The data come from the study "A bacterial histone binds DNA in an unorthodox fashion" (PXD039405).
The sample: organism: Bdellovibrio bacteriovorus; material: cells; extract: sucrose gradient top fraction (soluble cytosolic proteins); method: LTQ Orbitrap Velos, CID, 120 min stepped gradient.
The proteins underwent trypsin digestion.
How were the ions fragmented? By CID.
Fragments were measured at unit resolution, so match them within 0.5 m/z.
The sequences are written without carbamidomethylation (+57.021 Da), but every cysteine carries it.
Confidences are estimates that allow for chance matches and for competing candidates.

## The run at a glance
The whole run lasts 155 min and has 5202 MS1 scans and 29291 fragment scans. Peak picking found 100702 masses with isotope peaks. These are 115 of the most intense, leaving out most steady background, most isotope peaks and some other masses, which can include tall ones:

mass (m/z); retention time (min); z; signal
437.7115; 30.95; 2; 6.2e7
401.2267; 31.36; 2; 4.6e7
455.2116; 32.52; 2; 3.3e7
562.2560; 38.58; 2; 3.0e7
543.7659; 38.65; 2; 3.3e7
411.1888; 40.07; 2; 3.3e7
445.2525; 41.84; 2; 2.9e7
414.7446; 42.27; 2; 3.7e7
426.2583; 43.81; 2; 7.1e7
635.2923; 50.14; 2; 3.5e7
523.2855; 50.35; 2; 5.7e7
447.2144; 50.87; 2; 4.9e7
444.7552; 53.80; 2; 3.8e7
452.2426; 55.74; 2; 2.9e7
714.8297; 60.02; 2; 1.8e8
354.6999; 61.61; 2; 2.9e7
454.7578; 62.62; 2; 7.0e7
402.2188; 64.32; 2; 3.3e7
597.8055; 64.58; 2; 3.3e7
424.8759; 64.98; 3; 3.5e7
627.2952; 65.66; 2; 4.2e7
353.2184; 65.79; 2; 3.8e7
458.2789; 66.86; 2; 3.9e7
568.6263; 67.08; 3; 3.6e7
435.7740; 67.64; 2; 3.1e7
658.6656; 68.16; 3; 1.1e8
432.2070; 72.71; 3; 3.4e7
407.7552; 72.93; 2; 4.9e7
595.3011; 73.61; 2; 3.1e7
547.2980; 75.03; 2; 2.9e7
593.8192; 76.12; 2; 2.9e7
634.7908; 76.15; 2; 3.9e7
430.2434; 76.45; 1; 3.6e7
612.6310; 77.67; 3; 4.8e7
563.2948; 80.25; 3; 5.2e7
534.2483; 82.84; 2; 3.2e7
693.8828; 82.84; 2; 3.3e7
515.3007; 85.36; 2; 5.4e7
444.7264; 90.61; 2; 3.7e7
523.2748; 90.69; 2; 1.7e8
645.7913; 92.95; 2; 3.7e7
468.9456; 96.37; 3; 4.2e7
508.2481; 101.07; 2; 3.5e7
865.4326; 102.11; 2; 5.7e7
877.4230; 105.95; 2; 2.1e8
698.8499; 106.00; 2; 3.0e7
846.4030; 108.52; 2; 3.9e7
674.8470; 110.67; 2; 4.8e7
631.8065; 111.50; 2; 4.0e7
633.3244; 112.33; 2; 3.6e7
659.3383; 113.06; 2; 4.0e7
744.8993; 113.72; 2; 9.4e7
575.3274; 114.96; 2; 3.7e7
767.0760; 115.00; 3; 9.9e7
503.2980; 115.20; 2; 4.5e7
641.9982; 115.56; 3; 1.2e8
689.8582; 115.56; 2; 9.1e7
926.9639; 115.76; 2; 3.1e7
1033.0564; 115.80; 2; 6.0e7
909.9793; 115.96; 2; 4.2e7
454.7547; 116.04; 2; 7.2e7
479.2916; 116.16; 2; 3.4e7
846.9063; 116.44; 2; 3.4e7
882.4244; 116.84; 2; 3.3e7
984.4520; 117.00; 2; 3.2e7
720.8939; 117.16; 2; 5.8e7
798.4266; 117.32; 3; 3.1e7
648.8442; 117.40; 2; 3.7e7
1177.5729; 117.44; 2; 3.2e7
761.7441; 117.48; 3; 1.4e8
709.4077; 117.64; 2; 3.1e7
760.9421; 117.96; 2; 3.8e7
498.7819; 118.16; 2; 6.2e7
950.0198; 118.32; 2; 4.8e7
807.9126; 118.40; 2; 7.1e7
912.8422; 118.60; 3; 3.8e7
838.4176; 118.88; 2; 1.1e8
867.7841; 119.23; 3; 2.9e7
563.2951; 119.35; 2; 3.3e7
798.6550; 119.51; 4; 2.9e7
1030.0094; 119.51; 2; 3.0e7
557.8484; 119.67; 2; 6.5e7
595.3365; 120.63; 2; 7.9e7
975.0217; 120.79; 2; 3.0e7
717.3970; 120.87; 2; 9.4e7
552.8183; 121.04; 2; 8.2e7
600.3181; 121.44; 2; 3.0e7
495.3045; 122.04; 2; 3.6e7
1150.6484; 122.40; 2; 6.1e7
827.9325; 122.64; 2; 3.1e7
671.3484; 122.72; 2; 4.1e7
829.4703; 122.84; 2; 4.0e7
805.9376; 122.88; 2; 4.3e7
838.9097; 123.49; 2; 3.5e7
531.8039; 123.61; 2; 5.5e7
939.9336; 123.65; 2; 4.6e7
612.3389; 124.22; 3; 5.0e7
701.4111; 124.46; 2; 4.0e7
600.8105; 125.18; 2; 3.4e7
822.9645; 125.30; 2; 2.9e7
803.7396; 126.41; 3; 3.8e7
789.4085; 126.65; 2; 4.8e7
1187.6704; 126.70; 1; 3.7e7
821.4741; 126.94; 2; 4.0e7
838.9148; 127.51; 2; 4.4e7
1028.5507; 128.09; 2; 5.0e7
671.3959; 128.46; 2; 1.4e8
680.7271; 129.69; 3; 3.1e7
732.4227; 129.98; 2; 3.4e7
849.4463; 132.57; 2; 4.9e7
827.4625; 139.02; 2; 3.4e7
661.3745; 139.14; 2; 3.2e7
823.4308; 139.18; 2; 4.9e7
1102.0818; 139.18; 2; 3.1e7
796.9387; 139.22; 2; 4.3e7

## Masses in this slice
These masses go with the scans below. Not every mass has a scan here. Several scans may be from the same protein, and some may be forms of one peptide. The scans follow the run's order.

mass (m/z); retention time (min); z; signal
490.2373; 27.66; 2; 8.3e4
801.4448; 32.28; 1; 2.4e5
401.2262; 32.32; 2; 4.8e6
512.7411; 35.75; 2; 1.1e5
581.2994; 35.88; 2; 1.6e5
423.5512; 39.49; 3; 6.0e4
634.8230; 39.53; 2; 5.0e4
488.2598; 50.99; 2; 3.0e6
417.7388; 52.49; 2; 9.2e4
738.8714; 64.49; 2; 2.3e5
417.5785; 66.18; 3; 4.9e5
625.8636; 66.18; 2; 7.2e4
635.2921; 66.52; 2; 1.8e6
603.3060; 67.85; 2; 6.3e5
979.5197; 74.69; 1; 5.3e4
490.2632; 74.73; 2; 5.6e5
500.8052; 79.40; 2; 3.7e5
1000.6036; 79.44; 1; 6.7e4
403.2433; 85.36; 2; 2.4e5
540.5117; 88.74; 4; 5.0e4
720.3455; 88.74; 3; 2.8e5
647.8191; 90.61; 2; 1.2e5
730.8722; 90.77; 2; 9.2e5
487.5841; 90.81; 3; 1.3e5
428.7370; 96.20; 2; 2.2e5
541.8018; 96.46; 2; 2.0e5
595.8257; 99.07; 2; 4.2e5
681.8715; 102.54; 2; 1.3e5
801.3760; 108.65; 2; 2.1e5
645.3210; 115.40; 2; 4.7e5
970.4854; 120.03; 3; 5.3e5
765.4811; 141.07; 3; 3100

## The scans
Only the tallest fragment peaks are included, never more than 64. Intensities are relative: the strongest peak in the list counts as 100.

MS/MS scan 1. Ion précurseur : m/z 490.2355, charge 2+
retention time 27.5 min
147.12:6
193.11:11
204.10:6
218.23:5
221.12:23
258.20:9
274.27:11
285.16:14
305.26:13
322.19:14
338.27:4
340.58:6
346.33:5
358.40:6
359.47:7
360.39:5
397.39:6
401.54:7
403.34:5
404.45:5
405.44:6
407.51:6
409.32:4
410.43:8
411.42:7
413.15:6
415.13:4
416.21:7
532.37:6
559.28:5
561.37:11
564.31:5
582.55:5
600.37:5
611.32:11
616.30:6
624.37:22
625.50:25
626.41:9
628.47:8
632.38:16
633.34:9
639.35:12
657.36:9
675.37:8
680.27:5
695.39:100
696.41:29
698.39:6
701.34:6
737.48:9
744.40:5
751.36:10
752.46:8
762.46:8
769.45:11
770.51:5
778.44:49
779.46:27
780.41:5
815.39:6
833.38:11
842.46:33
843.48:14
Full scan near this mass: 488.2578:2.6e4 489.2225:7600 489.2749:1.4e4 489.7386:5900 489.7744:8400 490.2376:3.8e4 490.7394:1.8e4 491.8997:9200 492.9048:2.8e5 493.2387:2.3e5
Peptide call: HM[+15.9949]AYGVSAK (confident, 99%)
Source protein: Polyphosphate kinase (ppk, Q6MP55)
Matched peaks: y1 (147.12); y2 (218.23); b2 (285.16); y3 (305.26); y6 (624.37); b6-H2O (657.36); b6 (675.37); y7 (695.39); y7 M+1 (696.41); b7-H2O (744.40); b7 (762.46); b8-H2O (815.39); b8 (833.38); y8 (842.46); y8 M+1 (843.48)

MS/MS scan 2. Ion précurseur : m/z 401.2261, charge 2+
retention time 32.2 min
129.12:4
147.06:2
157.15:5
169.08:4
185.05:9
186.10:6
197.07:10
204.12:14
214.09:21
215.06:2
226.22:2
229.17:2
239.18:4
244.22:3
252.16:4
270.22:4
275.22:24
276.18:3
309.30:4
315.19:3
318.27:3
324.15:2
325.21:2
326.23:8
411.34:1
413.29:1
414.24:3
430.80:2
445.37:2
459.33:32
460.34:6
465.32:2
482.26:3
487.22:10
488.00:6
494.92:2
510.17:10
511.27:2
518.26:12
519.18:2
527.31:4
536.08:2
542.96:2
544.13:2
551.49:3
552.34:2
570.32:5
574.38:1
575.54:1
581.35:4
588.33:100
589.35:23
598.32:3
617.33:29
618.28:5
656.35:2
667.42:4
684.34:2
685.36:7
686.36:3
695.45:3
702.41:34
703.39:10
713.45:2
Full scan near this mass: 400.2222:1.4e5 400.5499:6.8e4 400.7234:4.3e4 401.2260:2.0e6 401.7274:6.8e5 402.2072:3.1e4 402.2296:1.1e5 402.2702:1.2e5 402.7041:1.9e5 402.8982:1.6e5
Peptide call: VNEALAGK (confident, 99%)
Source protein: Protein translocase subunit SecD (secD, Q6MKZ2)
Matched peaks: y1-H2O (129.12); y1 (147.06); b2-NH3 (197.07); y2 (204.12); b2 (214.09); y3 (275.22); a3 (315.19); b3-NH3 (326.23); b4 (414.24); y5 (459.33); y5 M+1 (460.34); b5-NH3 (510.17); b5-NH3 M+1 (511.27); b5 (527.31); b6-NH3 (581.35); y6 (588.33); y6 M+1 (589.35); b6 (598.32); y7-H2O (684.34); y7-NH3 (685.36); y7-NH3 M+1 (686.36); y7 (702.41); y7 M+1 (703.39)

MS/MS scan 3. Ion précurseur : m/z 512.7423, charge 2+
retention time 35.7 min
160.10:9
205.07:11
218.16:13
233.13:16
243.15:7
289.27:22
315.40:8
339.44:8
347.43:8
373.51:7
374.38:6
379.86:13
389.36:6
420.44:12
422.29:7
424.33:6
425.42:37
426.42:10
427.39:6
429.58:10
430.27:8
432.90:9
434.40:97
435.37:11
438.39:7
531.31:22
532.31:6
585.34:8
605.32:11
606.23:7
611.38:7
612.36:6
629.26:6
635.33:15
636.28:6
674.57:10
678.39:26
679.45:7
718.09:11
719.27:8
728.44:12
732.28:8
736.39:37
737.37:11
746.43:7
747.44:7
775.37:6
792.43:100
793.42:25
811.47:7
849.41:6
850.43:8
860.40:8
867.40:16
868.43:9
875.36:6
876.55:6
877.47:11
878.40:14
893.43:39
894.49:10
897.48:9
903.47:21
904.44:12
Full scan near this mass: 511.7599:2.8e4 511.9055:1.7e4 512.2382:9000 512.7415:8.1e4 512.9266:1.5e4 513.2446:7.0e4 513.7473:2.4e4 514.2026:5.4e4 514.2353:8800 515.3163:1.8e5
Peptide call: MTNM[+15.9949]ELAAK (confident, 99%)
Source protein: 2-succinyl-5-enolpyruvyl-6-hydroxy-3-cyclohexene-1-carboxylate synthase (menD, Q6MHQ6)
Matched peaks: a2 (205.07); y2 (218.16); b2 (233.13); y3 (289.27); y5 (531.31); y5 M+1 (532.31); b5-H2O (605.32); y6 (678.39); y6 M+1 (679.45); b6 (736.39); b6 M+1 (737.37); y7-NH3 (775.37); y7 (792.43); y7 M+1 (793.42); a8 (850.43); b8-H2O (860.40); b8 (878.40); y8 (893.43); y8 M+1 (894.49)

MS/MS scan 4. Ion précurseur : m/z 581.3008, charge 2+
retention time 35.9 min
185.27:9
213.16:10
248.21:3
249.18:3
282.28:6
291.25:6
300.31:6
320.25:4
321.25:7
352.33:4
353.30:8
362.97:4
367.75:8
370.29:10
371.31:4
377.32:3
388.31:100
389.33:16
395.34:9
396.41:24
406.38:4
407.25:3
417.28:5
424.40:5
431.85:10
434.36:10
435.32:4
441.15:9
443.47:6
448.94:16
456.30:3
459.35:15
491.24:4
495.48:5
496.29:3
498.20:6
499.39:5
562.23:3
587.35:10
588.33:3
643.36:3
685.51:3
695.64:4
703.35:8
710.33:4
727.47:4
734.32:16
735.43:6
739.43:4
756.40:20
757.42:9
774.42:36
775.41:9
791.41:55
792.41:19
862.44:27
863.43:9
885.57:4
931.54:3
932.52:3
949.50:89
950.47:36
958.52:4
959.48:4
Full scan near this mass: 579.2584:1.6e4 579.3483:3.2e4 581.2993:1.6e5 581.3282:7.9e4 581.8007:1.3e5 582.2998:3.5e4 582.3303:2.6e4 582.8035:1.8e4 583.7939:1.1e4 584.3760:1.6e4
Peptide call: VLSAGM[+15.9949]QAPSGK (confident, 99%)
Source protein: Nitroreductase domain-containing protein (Bd0135, Q6MRF2)
Matched peaks: a2 (185.27); b2 (213.16); b3-H2O (282.28); y3 (291.25); b3 (300.31); b4-H2O (353.30); y7^2 (367.75); y4-H2O (370.29); y4 (388.31); y4 M+1 (389.33); y8^2 (396.41); y9^2 (431.85); y5 (459.35); y6 (587.35); y6 M+1 (588.33); b7 (703.35); y7 (734.32); y7 M+1 (735.43); b8-H2O (756.40); b8 (774.42); b8 M+1 (775.41); y8 (791.41); y8 M+1 (792.41); y9 (862.44); y9 M+1 (863.43); y10-H2O (931.54); y10-NH3 (932.52); y10 (949.50); y10 M+1 (950.47); b10 (958.52)

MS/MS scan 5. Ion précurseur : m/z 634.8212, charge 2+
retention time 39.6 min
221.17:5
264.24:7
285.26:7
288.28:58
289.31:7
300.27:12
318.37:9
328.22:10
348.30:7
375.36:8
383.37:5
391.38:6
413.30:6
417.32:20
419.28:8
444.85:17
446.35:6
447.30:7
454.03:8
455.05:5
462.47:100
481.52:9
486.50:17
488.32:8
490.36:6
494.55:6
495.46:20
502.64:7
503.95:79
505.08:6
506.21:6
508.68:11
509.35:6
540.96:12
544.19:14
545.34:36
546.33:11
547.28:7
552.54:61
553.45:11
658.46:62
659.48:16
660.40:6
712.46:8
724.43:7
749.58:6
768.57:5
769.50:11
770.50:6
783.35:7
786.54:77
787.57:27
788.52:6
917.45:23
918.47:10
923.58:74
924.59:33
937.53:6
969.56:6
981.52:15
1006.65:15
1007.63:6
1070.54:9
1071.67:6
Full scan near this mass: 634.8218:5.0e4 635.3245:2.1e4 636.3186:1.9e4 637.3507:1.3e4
Peptide call: TPM[+15.9949]HQLQEIR (confident, 99%)
Source protein: Polyphosphate kinase (ppk, Q6MP55)
Matched peaks: y2 (288.28); b3-H2O (328.22); y3 (417.32); y7^2 (462.47); y4 (545.34); y4 M+1 (546.33); y5 (658.46); y5 M+1 (659.48); b6 (724.43); y6-H2O (768.57); y6-NH3 (769.50); y6-NH3 M+1 (770.50); y6 (786.54); y6 M+1 (787.57); y7 (923.58); y7 M+1 (924.59); b8 (981.52); y8 (1070.54); y8 M+1 (1071.67)

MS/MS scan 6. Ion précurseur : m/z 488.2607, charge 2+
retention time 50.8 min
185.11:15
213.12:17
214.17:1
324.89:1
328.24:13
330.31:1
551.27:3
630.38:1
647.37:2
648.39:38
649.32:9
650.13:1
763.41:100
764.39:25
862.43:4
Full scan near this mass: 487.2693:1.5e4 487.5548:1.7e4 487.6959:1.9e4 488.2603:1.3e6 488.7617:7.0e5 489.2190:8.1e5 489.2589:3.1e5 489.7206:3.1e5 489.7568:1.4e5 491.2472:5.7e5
Peptide call: IVDPPGSYK (probable, 90%)
Source protein: Cystathionine beta-synthase (Bd3796, Q6MGX3)
Matched peaks: a2 (185.11); b2 (213.12); b3 (328.24); y5 (551.27); y6-H2O (630.38); y6 (648.39); y6 M+1 (649.32); y7 (763.41); y7 M+1 (764.39); y8 (862.43)

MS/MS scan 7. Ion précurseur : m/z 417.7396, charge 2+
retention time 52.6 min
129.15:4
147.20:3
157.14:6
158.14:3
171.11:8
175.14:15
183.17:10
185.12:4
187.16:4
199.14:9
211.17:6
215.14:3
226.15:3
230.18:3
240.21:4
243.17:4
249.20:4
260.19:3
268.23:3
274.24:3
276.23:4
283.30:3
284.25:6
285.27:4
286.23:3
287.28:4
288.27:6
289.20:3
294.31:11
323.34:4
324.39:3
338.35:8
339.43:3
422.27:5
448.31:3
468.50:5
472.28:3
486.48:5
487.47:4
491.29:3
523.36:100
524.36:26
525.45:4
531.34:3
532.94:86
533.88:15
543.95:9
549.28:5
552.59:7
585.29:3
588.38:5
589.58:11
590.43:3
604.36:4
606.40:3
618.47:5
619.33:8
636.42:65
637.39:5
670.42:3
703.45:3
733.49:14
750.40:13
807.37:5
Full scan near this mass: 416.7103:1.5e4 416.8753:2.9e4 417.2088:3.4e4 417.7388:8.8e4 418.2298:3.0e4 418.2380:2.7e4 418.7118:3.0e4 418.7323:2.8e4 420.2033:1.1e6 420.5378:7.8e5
Peptide call: TPITQFK (confident, 99%)
Source protein: Uncharacterized protein (Bd0551, Q6MQC4)
Matched peaks: y1-H2O (129.15); y1 (147.20); a2 (171.11); b2 (199.14); y2-H2O (276.23); a3 (284.25); y2 or b3-H2O (294.31); y3 (422.27); y4 (523.36); y5-H2O (618.47); y5-NH3 (619.33); y5 (636.42); y5 M+1 (637.39); b6-H2O (670.42); y6 (733.49)

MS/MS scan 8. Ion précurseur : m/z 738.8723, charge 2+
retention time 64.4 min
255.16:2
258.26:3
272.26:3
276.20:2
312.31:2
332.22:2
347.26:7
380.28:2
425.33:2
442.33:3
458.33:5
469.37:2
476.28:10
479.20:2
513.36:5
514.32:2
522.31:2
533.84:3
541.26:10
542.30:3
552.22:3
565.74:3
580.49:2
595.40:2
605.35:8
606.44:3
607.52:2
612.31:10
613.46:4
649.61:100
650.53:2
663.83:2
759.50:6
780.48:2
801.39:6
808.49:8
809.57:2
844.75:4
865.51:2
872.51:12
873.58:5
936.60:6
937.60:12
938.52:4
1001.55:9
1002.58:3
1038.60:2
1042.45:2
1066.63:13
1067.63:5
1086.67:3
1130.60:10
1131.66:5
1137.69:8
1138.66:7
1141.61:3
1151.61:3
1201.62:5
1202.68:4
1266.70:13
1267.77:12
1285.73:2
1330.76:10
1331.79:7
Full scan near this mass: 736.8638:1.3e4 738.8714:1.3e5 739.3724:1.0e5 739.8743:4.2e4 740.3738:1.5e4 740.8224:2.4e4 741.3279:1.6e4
Peptide call: DRVAVAM[+15.9949]IEEAEK (confident, 99%)
Source protein: Cystathionine beta-synthase (Bd3796, Q6MGX3)
Matched peaks: b2-NH3 (255.16); y2-H2O (258.26); b2 (272.26); y2 (276.20); y3 (347.26); b4-NH3 (425.33); b4 (442.33); y4-H2O (458.33); y4 (476.28); a5 (513.36); b5 (541.26); b5 M+1 (542.30); b6-NH3 (595.40); y5 (605.35); y5 M+1 (606.44); b6 (612.31); b6 M+1 (613.46); b7 (759.50); b8 (872.51); b8 M+1 (873.58); y8 (936.60); b9 (1001.55); b9 M+1 (1002.58); b10 (1130.60); b10 M+1 (1131.66); b11 (1201.62); b11 M+1 (1202.68); b12 (1330.76); b12 M+1 (1331.79)

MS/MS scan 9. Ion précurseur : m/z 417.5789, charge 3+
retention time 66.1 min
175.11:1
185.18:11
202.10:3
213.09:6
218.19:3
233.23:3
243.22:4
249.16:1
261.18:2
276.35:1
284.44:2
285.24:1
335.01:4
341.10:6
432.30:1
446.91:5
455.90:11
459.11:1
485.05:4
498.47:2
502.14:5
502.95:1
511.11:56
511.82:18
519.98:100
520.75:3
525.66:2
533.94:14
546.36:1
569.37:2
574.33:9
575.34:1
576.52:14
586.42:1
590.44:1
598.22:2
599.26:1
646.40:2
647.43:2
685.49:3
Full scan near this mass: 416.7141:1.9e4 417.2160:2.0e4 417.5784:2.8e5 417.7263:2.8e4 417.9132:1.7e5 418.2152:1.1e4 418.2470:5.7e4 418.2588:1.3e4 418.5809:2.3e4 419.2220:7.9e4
Peptide call: VIQELVHTGVR (confident, 99%)
Source protein: 2-succinyl-5-enolpyruvyl-6-hydroxy-3-cyclohexene-1-carboxylate synthase (menD, Q6MHQ6)
Matched peaks: a2 (185.18); b2 (213.09); b3 (341.10); y8^2 (455.90); y9-H2O^2 or y9-NH3^2 (511.11); y9^2 (519.98); y10^2 (576.52)

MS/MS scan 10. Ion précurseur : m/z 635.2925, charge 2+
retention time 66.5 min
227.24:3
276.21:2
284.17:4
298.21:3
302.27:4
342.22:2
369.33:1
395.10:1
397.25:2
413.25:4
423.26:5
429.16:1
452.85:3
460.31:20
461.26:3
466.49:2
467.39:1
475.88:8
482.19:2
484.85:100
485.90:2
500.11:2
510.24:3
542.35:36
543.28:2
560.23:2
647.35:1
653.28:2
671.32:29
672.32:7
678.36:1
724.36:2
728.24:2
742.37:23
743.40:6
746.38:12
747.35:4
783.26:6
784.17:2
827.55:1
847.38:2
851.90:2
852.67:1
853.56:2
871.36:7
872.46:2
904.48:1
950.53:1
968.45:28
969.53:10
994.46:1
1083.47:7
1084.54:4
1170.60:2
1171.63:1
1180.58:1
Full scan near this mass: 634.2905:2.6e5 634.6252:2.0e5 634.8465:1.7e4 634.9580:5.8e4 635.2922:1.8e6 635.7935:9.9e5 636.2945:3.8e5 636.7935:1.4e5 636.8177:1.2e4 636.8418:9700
Peptide call: VSDPEAFTM[+15.9949]TR (confident, 99%)
Source protein: Cystathionine beta-synthase (Bd3796, Q6MGX3)
Matched peaks: y2 (276.21); b3-H2O (284.17); b3 (302.27); y3 (423.26); y8-H2O^2 (475.88); y8^2 (484.85); b5-H2O (510.24); y9^2 (542.35); y5 (671.32); y5 M+1 (672.32); y6 (742.37); y6 M+1 (743.40); b7 (746.38); b7 M+1 (747.35); b8 (847.38); y7 (871.36); y7 M+1 (872.46); y8 (968.45); y8 M+1 (969.53); b9 (994.46); y9 (1083.47); y9 M+1 (1084.54)

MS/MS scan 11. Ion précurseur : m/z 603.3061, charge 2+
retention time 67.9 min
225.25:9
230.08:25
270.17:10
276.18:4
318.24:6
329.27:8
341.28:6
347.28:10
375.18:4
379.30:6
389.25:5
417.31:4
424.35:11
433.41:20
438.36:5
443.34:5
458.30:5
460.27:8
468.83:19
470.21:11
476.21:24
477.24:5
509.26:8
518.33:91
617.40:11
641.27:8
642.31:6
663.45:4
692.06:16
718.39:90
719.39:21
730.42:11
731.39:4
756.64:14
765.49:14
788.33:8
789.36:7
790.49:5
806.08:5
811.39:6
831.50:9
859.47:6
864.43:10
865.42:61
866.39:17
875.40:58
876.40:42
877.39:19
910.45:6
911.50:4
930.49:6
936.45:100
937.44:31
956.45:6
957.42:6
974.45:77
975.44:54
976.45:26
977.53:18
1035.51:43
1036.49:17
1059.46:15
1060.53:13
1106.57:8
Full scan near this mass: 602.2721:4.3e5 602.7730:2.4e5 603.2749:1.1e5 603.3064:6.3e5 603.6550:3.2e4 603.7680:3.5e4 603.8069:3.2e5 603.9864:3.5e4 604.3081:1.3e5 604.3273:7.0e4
Relative to scan 8, this peptide measures about 271.13 Da lighter. Recurring here: that scan's y2, y3, y4 and y8. Moved by the same mass: scan 8's b5 to 270.17 (b3 here), b6 to 341.28 (b4 here), b9 to 730.42 (b7 here), b10 to 859.47 (b8 here), b11 to 930.49 (b9 here).
Peptide call: VAVAM[+15.9949]IEEAEK (confident, 99%)
Source protein: Cystathionine beta-synthase (Bd3796, Q6MGX3)
Matched peaks: b3 (270.17); y2 (276.18); y3-H2O (329.27); b4 (341.28); y3 (347.28); y7-H2O^2 (424.35); y7^2 (433.41); y4-H2O (458.30); y8^2 (468.83); b5-H2O (470.21); y4 (476.21); y4 M+1 (477.24); y9-H2O^2 (509.26); y9^2 (518.33); y6 (718.39); y6 M+1 (719.39); b7 (730.42); b7 M+1 (731.39); b8 (859.47); y7 (865.42); y7 M+1 (866.39); b9 (930.49); y8 (936.45); y8 M+1 (937.44); y9 (1035.51); y9 M+1 (1036.49); b10 (1059.46); b10 M+1 (1060.53); y10 (1106.57)

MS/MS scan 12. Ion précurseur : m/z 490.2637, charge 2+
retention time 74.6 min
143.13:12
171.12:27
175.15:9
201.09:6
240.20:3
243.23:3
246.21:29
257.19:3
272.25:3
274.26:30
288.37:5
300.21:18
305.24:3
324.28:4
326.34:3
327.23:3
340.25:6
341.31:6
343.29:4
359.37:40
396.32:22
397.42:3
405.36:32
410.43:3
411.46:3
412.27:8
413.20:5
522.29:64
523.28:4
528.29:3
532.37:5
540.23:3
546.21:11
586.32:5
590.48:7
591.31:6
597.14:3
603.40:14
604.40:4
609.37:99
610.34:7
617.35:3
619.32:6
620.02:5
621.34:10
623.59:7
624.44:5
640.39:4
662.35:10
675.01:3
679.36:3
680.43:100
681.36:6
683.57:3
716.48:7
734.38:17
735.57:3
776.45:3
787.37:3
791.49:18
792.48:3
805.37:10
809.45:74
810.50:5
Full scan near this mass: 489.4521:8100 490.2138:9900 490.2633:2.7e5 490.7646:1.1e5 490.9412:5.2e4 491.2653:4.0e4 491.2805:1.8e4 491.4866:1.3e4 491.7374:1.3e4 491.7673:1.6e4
Peptide call: GLEASYLAR (confident, 99%)
Source protein: Transcription elongation factor GreA/GreB C-terminal domain-containing protein (Bd3631, Q6MHB9)
Matched peaks: a2 (143.13); b2 (171.12); y1 (175.15); y2 (246.21); a3 (272.25); b3 (300.21); y3-H2O (341.31); y3 (359.37); y7-H2O^2 (396.32); y7^2 (405.36); y4 (522.29); y4 M+1 (523.28); b6-H2O (603.40); b6-H2O M+1 (604.40); y5 (609.37); y5 M+1 (610.34); b6 (621.34); y6-H2O (662.35); y6 (680.43); y6 M+1 (681.36); b7-H2O (716.48); b7 (734.38); b7 M+1 (735.57); b8-H2O (787.37); y7-H2O (791.49); b8 (805.37); y7 (809.45); y7 M+1 (810.50)

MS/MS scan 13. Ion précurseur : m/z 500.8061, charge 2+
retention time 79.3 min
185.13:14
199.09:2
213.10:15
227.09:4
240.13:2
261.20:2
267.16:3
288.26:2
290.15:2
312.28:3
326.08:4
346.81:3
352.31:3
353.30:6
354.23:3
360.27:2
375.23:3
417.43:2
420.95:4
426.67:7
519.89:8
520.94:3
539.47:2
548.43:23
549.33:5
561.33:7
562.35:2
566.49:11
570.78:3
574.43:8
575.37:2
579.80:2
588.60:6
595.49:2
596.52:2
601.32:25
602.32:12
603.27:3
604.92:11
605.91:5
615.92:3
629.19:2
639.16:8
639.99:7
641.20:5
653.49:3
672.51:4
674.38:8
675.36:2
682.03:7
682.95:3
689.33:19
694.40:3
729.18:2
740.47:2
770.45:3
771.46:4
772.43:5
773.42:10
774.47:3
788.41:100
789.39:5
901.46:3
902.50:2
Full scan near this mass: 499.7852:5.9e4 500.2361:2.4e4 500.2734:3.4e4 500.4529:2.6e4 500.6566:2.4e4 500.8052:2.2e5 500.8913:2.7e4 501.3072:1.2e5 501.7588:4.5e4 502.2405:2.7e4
Peptide call: VIVDTLVNK (confident, 99%)
Source protein: Protein translocase subunit SecD (secD, Q6MKZ2)
Matched peaks: a2 (185.13); b2 (213.10); y2 (261.20); b3 (312.28); y3 (360.27); y5 (574.43); y5 M+1 (575.37); y6 (689.33); b7 (740.47); y7-H2O (770.45); y7 (788.41); y7 M+1 (789.39); y8 (901.46)

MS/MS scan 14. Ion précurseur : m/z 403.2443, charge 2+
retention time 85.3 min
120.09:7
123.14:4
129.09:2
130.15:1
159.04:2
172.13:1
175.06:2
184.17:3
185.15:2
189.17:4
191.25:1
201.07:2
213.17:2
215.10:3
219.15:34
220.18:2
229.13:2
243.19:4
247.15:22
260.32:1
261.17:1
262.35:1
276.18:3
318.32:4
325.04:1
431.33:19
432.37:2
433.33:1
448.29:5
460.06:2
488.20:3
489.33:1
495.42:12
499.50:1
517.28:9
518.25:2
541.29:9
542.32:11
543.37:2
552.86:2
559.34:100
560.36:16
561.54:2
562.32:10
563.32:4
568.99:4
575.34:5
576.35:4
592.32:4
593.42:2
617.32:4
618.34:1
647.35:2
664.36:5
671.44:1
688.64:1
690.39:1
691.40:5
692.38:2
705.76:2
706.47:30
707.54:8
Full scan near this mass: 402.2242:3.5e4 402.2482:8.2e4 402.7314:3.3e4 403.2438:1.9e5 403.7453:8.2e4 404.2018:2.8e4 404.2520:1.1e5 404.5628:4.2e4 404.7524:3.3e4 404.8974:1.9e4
Peptide call: VKLFAEV (unlikely, 35%)
Source protein: UDP-N-acetylmuramoylalanine--D-glutamate ligase (murD, A0A150WR30), if the peptide is right
Matched peaks: F immonium (120.09); y2 (247.15); y3 (318.32); b4 (488.20); b4 M+1 (489.33); b5-H2O (541.29); b5-NH3 (542.32); b5-NH3 M+1 (543.37); b5 (559.34); b5 M+1 (560.36); y6 (706.47); y6 M+1 (707.54)

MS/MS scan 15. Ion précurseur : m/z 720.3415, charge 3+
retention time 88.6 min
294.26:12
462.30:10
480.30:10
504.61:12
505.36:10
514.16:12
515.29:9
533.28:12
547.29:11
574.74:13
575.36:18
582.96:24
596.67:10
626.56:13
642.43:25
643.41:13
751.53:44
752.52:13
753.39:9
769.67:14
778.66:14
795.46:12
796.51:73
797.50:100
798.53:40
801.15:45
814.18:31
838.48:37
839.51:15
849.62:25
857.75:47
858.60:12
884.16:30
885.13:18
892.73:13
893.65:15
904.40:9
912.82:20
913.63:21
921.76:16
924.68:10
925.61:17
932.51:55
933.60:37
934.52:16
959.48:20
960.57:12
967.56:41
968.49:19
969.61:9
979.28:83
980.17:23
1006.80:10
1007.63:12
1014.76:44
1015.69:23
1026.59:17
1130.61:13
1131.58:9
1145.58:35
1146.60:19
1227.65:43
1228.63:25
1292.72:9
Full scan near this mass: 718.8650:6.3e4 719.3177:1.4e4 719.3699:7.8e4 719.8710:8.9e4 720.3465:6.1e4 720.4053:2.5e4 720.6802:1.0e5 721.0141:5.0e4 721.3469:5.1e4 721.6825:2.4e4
Peptide call: MADQLVHHPYESFAASVEK (probable, 90%)
Source protein: Polyphosphate kinase (ppk, Q6MP55)
Matched peaks: y4 (462.30); y5 (533.28); y7 or y13^2 (751.53); b13^2 (778.66); b7 (795.46); y14^2 (801.15); b14^2 (814.18); y8 (838.48); y8 M+1 (839.51); b15^2 (849.62); y15^2 (857.75); b16-H2O^2 (884.16); y16^2 (921.76); b8 (932.51); b8 M+1 (933.60); y9 (967.56); y9 M+1 (968.49); y17^2 (979.28); y18^2 (1014.76); y10 (1130.61); y10 M+1 (1131.58); y11 (1227.65); y11 M+1 (1228.63)

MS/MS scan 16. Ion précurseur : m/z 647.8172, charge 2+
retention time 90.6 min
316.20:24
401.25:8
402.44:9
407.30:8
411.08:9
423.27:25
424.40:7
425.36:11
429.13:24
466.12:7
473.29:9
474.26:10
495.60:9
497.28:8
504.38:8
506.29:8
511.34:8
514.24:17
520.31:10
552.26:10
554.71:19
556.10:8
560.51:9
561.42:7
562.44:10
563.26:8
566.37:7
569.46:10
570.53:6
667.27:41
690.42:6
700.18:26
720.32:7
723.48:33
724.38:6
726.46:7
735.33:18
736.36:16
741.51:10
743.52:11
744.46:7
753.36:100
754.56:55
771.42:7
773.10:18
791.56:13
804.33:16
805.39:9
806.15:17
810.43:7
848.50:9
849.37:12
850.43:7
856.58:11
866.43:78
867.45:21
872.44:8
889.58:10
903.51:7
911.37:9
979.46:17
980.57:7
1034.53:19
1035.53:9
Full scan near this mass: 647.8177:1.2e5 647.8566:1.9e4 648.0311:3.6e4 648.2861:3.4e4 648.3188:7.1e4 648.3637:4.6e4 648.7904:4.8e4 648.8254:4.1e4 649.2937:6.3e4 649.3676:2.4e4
Peptide call: GEEILNSEFTR (confident, 99%)
Source protein: YaeQ family protein (Bd1384, Q6MN76)
Matched peaks: b3 (316.20); a4 (401.25); b4-H2O (411.08); y3 (423.27); y3 M+1 (424.40); b4 (429.13); y4 (552.26); b7-NH3 (726.46); y6-H2O (735.33); b7 (743.52); y6 (753.36); y6 M+1 (754.56); y7-NH3 (849.37); y7-NH3 M+1 (850.43); y7 (866.43); y7 M+1 (867.45); b8 (872.44); y8 (979.46); y8 M+1 (980.57)

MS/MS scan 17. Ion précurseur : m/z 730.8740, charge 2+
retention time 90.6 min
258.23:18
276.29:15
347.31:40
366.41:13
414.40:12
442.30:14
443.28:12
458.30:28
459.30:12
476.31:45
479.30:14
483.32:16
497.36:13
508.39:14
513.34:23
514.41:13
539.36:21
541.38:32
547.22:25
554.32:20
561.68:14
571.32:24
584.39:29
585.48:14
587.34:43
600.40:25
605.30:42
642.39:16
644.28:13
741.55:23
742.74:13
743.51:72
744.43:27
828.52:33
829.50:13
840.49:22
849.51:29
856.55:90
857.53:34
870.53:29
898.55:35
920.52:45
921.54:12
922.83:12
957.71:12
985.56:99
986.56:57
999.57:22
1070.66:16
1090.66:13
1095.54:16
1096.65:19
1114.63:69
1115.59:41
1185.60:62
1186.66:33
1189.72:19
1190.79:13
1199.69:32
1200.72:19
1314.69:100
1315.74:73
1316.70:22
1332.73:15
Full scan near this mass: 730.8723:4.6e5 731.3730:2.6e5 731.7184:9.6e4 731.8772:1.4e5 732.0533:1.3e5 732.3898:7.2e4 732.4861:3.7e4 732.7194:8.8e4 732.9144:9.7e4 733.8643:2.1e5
Against scan 8, the neutral mass is about 16.00 Da lighter. The peaks in common include that scan's b4, b5, y2, y3, y4 and y5. Moved by the same mass: that scan's b7 to 743.51, b8 to 856.55, b9 to 985.56, b10 to 1114.63, b11 to 1185.60.
Peptide call: DRVAVAMIEEAEK (confident, 99%)
Source protein: Cystathionine beta-synthase (Bd3796, Q6MGX3)
Matched peaks: y2-H2O (258.23); y2 (276.29); y3 (347.31); a4 (414.40); b4 (442.30); y4-H2O (458.30); y4 (476.31); a5 (513.34); b5 (541.38); a6 or b11-H2O^2 (584.39); y5-H2O (587.34); y5 (605.30); b7 (743.51); b7 M+1 (744.43); y7 (849.51); b8 (856.55); b8 M+1 (857.53); y8 (920.52); y8 M+1 (921.54); b9 (985.56); b9 M+1 (986.56); y10 (1090.66); b10-H2O (1096.65); b10 (1114.63); b10 M+1 (1115.59); b11 (1185.60); b11 M+1 (1186.66); y11 (1189.72); y11 M+1 (1190.79); b12 (1314.69); b12 M+1 (1315.74)

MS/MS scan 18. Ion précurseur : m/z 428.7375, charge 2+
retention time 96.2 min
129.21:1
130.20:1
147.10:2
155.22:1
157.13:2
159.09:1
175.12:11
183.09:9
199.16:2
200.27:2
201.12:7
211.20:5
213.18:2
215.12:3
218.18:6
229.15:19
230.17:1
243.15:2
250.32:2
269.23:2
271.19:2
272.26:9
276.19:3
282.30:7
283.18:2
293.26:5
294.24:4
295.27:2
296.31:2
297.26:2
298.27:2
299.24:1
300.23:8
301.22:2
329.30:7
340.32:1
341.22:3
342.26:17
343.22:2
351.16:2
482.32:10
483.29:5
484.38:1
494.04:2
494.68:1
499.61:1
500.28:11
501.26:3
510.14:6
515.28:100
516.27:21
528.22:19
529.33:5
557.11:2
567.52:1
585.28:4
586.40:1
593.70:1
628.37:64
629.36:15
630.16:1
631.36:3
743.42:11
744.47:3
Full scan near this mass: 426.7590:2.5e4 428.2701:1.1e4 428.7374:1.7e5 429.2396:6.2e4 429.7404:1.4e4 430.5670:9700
Peptide call: LDIWGPR (probable, 95%)
Source protein: Uncharacterized protein (Bd0551, Q6MQC4)
Matched peaks: y1 (175.12); a2 (201.12); b2-H2O (211.20); b2 (229.15); y2 (272.26); y3 (329.30); b3 (342.26); a4 (500.28); y4 (515.28); y4 M+1 (516.27); b4 (528.22); b4 M+1 (529.33); b5 (585.28); b5 M+1 (586.40); y5 (628.37); y5 M+1 (629.36); y6 (743.42); y6 M+1 (744.47)

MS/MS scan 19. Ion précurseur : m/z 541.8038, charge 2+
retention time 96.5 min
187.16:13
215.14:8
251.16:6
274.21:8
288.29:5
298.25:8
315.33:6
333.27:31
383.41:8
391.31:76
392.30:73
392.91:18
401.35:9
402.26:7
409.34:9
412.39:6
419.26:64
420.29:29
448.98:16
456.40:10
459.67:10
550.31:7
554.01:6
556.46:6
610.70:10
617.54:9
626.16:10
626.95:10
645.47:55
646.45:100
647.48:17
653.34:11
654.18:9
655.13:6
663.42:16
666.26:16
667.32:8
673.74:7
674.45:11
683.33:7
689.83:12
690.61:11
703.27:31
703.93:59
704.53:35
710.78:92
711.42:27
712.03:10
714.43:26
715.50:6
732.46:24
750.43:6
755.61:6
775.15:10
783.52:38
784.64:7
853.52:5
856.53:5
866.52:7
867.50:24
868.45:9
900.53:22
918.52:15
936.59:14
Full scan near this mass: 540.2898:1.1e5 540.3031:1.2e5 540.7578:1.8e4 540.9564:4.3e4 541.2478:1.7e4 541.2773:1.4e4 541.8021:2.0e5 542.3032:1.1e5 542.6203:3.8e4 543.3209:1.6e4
Peptide call: EGIHLLSWK (confident, 99%)
Source protein: Polyphosphate kinase (ppk, Q6MP55)
Matched peaks: b2 (187.16); y2 (333.27); b4-H2O (419.26); y3 (420.29); y7^2 (448.98); b5 (550.31); b6-H2O (645.47); y5 (646.45); y5 M+1 (647.48); b6 (663.42); b7-H2O (732.46); b7 (750.43); y6 (783.52); y6 M+1 (784.64); b8-H2O (918.52); b8 (936.59)

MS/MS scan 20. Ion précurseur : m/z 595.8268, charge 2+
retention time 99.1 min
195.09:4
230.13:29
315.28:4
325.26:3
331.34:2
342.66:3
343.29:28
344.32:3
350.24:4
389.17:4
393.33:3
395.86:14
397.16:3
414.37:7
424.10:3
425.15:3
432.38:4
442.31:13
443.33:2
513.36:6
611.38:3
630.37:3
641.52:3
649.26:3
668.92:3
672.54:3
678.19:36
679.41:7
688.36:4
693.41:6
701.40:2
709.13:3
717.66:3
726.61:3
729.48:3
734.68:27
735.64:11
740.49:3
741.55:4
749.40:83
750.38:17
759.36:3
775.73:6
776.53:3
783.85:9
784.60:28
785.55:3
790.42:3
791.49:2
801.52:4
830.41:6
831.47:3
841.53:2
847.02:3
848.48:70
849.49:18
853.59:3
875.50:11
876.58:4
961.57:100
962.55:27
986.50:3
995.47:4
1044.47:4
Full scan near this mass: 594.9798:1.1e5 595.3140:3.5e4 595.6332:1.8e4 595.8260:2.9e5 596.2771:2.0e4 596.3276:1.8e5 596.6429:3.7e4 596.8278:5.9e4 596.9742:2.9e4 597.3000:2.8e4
Peptide call: TQLVADMTALK (confident, 99%)
Source protein: Transcription elongation factor GreA/GreB C-terminal domain-containing protein (Bd3631, Q6MHB9)
Matched peaks: b2 (230.13); a3 (315.28); b3-H2O (325.26); y3 (331.34); b3 (343.29); y4 (432.38); b4 (442.31); b4 M+1 (443.33); b5 (513.36); b6-NH3 (611.38); y6 (678.19); y7 (749.40); y7 M+1 (750.38); b7 (759.36); y8-H2O (830.41); y8 (848.48); y8 M+1 (849.49); y9 (961.57); y9 M+1 (962.55); b10 (1044.47)

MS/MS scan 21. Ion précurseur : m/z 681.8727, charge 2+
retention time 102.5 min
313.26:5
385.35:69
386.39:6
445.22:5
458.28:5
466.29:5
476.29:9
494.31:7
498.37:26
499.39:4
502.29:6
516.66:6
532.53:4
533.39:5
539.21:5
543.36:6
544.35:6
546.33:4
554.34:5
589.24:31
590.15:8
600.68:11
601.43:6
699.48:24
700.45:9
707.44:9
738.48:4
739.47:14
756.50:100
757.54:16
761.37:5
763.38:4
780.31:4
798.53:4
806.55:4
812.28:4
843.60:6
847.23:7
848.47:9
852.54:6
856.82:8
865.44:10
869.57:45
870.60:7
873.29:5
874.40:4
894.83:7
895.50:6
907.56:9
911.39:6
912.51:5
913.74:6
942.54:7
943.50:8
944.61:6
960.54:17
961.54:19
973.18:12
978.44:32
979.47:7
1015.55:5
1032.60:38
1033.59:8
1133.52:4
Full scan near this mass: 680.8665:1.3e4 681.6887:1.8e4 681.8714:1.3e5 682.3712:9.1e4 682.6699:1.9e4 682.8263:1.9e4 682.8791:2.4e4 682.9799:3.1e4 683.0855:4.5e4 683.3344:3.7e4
Peptide call: GSSVYLGNSLPIR (confident, 99%)
Source protein: 2-succinyl-5-enolpyruvyl-6-hydroxy-3-cyclohexene-1-carboxylate synthase (menD, Q6MHQ6)
Matched peaks: b4-H2O (313.26); y3 (385.35); y3 M+1 (386.39); a5 (466.29); b5-H2O (476.29); b5 (494.31); y4 (498.37); y4 M+1 (499.39); b6-H2O (589.24); b6-H2O M+1 (590.15); y6 (699.48); y6 M+1 (700.45); y7-H2O (738.48); y7-NH3 (739.47); y7 (756.50); y7 M+1 (757.54); b8-NH3 (761.37); b9-NH3 (848.47); y8-NH3 (852.54); b9 (865.44); y8 (869.57); y8 M+1 (870.60); b10-H2O (960.54); b10-NH3 (961.54); b10 (978.44); b10 M+1 (979.47); y9 (1032.60); y9 M+1 (1033.59)

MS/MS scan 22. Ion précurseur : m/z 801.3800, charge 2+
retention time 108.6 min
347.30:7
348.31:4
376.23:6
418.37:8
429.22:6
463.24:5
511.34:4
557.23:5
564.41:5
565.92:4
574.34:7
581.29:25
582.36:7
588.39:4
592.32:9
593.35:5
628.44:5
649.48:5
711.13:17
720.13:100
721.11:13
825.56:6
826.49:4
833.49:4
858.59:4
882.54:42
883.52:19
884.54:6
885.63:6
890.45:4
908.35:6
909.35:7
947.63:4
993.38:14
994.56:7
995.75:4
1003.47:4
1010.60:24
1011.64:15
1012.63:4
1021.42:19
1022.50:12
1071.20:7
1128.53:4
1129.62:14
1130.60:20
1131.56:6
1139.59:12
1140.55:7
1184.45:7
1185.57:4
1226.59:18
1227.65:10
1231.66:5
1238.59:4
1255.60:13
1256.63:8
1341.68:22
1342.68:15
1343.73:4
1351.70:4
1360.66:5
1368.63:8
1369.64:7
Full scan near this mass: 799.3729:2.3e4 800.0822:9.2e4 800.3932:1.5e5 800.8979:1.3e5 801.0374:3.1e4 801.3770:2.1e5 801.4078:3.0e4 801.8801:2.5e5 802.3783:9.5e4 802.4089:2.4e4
Peptide call: YPDSEQGMIYAISK (confident, 99%)
Source protein: 2-succinyl-5-enolpyruvyl-6-hydroxy-3-cyclohexene-1-carboxylate synthase (menD, Q6MHQ6)
Matched peaks: y3 (347.30); b3 (376.23); y4 (418.37); b4 (463.24); b5-H2O (574.34); y5 (581.29); y5 M+1 (582.36); b5 (592.32); b5 M+1 (593.35); y13^2 or b6 (720.13); y7 (825.56); y7 M+1 (826.49); y8 (882.54); y8 M+1 (883.52); b8-H2O (890.45); b8 (908.35); b9-H2O (1003.47); y9 (1010.60); y9 M+1 (1011.64); b9 (1021.42); b9 M+1 (1022.50); y10 (1139.59); y10 M+1 (1140.55); b10 (1184.45); b10 M+1 (1185.57); y11 (1226.59); y11 M+1 (1227.65); b11-NH3 (1238.59); b11 (1255.60); b11 M+1 (1256.63); y12 (1341.68); y12 M+1 (1342.68); b12-NH3 (1351.70); b12 (1368.63); b12 M+1 (1369.64)

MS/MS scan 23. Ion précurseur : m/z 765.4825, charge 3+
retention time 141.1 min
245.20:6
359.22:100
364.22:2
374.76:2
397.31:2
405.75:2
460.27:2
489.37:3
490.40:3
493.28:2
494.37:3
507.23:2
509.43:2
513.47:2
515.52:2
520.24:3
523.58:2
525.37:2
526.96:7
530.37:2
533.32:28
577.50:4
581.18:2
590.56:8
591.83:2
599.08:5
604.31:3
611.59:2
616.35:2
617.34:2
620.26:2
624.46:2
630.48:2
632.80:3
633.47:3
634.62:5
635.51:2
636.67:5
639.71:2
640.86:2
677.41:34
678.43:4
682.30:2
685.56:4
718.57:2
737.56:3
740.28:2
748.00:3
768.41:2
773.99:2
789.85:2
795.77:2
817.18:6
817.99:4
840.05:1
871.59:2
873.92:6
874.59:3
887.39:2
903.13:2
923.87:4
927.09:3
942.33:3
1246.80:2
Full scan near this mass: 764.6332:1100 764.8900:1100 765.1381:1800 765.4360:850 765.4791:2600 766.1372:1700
Peptide call: no peptide assigned

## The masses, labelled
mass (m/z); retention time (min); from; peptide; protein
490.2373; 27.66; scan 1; HM[+15.9949]AYGVSAK; ppk
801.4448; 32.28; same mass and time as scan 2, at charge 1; VNEALAGK; secD
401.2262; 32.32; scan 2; VNEALAGK; secD
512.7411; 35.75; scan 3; MTNM[+15.9949]ELAAK; menD
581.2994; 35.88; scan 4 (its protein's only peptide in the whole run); VLSAGM[+15.9949]QAPSGK; Nitroreductase domain-containing protein (Q6MRF2) (rests on one peptide)
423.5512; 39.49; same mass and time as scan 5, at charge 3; TPM[+15.9949]HQLQEIR; ppk
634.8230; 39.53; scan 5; TPM[+15.9949]HQLQEIR; ppk
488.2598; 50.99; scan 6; IVDPPGSYK; Cystathionine beta-synthase (Q6MGX3)
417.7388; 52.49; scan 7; TPITQFK; Uncharacterized protein (Q6MQC4)
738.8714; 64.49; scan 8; DRVAVAM[+15.9949]IEEAEK; Cystathionine beta-synthase (Q6MGX3)
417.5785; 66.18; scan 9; VIQELVHTGVR; menD
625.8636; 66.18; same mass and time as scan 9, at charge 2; VIQELVHTGVR; menD
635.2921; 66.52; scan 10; VSDPEAFTM[+15.9949]TR; Cystathionine beta-synthase (Q6MGX3)
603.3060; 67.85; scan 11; VAVAM[+15.9949]IEEAEK; Cystathionine beta-synthase (Q6MGX3)
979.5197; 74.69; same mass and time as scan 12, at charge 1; GLEASYLAR; Transcription elongation factor GreA/GreB C-terminal domain-containing protein (Q6MHB9)
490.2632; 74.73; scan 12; GLEASYLAR; Transcription elongation factor GreA/GreB C-terminal domain-containing protein (Q6MHB9)
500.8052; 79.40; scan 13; VIVDTLVNK; secD
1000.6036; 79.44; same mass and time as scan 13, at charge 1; VIVDTLVNK; secD
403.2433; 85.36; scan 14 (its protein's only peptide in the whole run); VKLFAEV (only a guess); murD, if the peptide is right (rests on one peptide)
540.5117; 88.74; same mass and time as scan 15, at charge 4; MADQLVHHPYESFAASVEK; ppk
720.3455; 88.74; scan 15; MADQLVHHPYESFAASVEK; ppk
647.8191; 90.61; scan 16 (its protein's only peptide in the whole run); GEEILNSEFTR; YaeQ family protein (Q6MN76) (rests on one peptide)
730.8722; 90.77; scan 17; DRVAVAMIEEAEK; Cystathionine beta-synthase (Q6MGX3)
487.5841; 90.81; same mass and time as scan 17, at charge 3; DRVAVAMIEEAEK; Cystathionine beta-synthase (Q6MGX3)
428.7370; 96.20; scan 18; LDIWGPR; Uncharacterized protein (Q6MQC4)
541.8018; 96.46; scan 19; EGIHLLSWK; ppk
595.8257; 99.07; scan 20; TQLVADMTALK; Transcription elongation factor GreA/GreB C-terminal domain-containing protein (Q6MHB9)
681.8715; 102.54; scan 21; GSSVYLGNSLPIR; menD
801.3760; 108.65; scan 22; YPDSEQGMIYAISK; menD
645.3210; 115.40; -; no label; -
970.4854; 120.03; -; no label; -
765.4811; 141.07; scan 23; no label; -

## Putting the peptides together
- Scans 1, 5, 15 and 19: 4 peptides of Polyphosphate kinase (ppk, Q6MP55). These scans cover residues 87-95, 101-110, 135-143 and 361-379 of its 726 residues.
- Scans 2 and 13: 2 peptides of Protein translocase subunit SecD (secD, Q6MKZ2). These scans cover residues 243-250 and 548-556 of its 564 residues.
- Scans 3, 9, 21 and 22: 4 peptides of 2-succinyl-5-enolpyruvyl-6-hydroxy-3-cyclohexene-1-carboxylate synthase (menD, Q6MHQ6). These scans cover residues 1-20, 345-358 and 362-374 of its 526 residues.
- Scans 6, 8, 10, 11 and 17: 4 peptides of Cystathionine beta-synthase (Bd3796, Q6MGX3). These scans cover residues 46-58, 221-229 and 253-263 of its 348 residues.
- Scans 7 and 18: 2 peptides of Uncharacterized protein (Bd0551, Q6MQC4). These scans cover residues 429-435 and 533-539 of its 646 residues.
- Scans 12 and 20: 2 peptides of Transcription elongation factor GreA/GreB C-terminal domain-containing protein (Bd3631, Q6MHB9). These scans cover residues 12-22 and 47-55 of its 159 residues.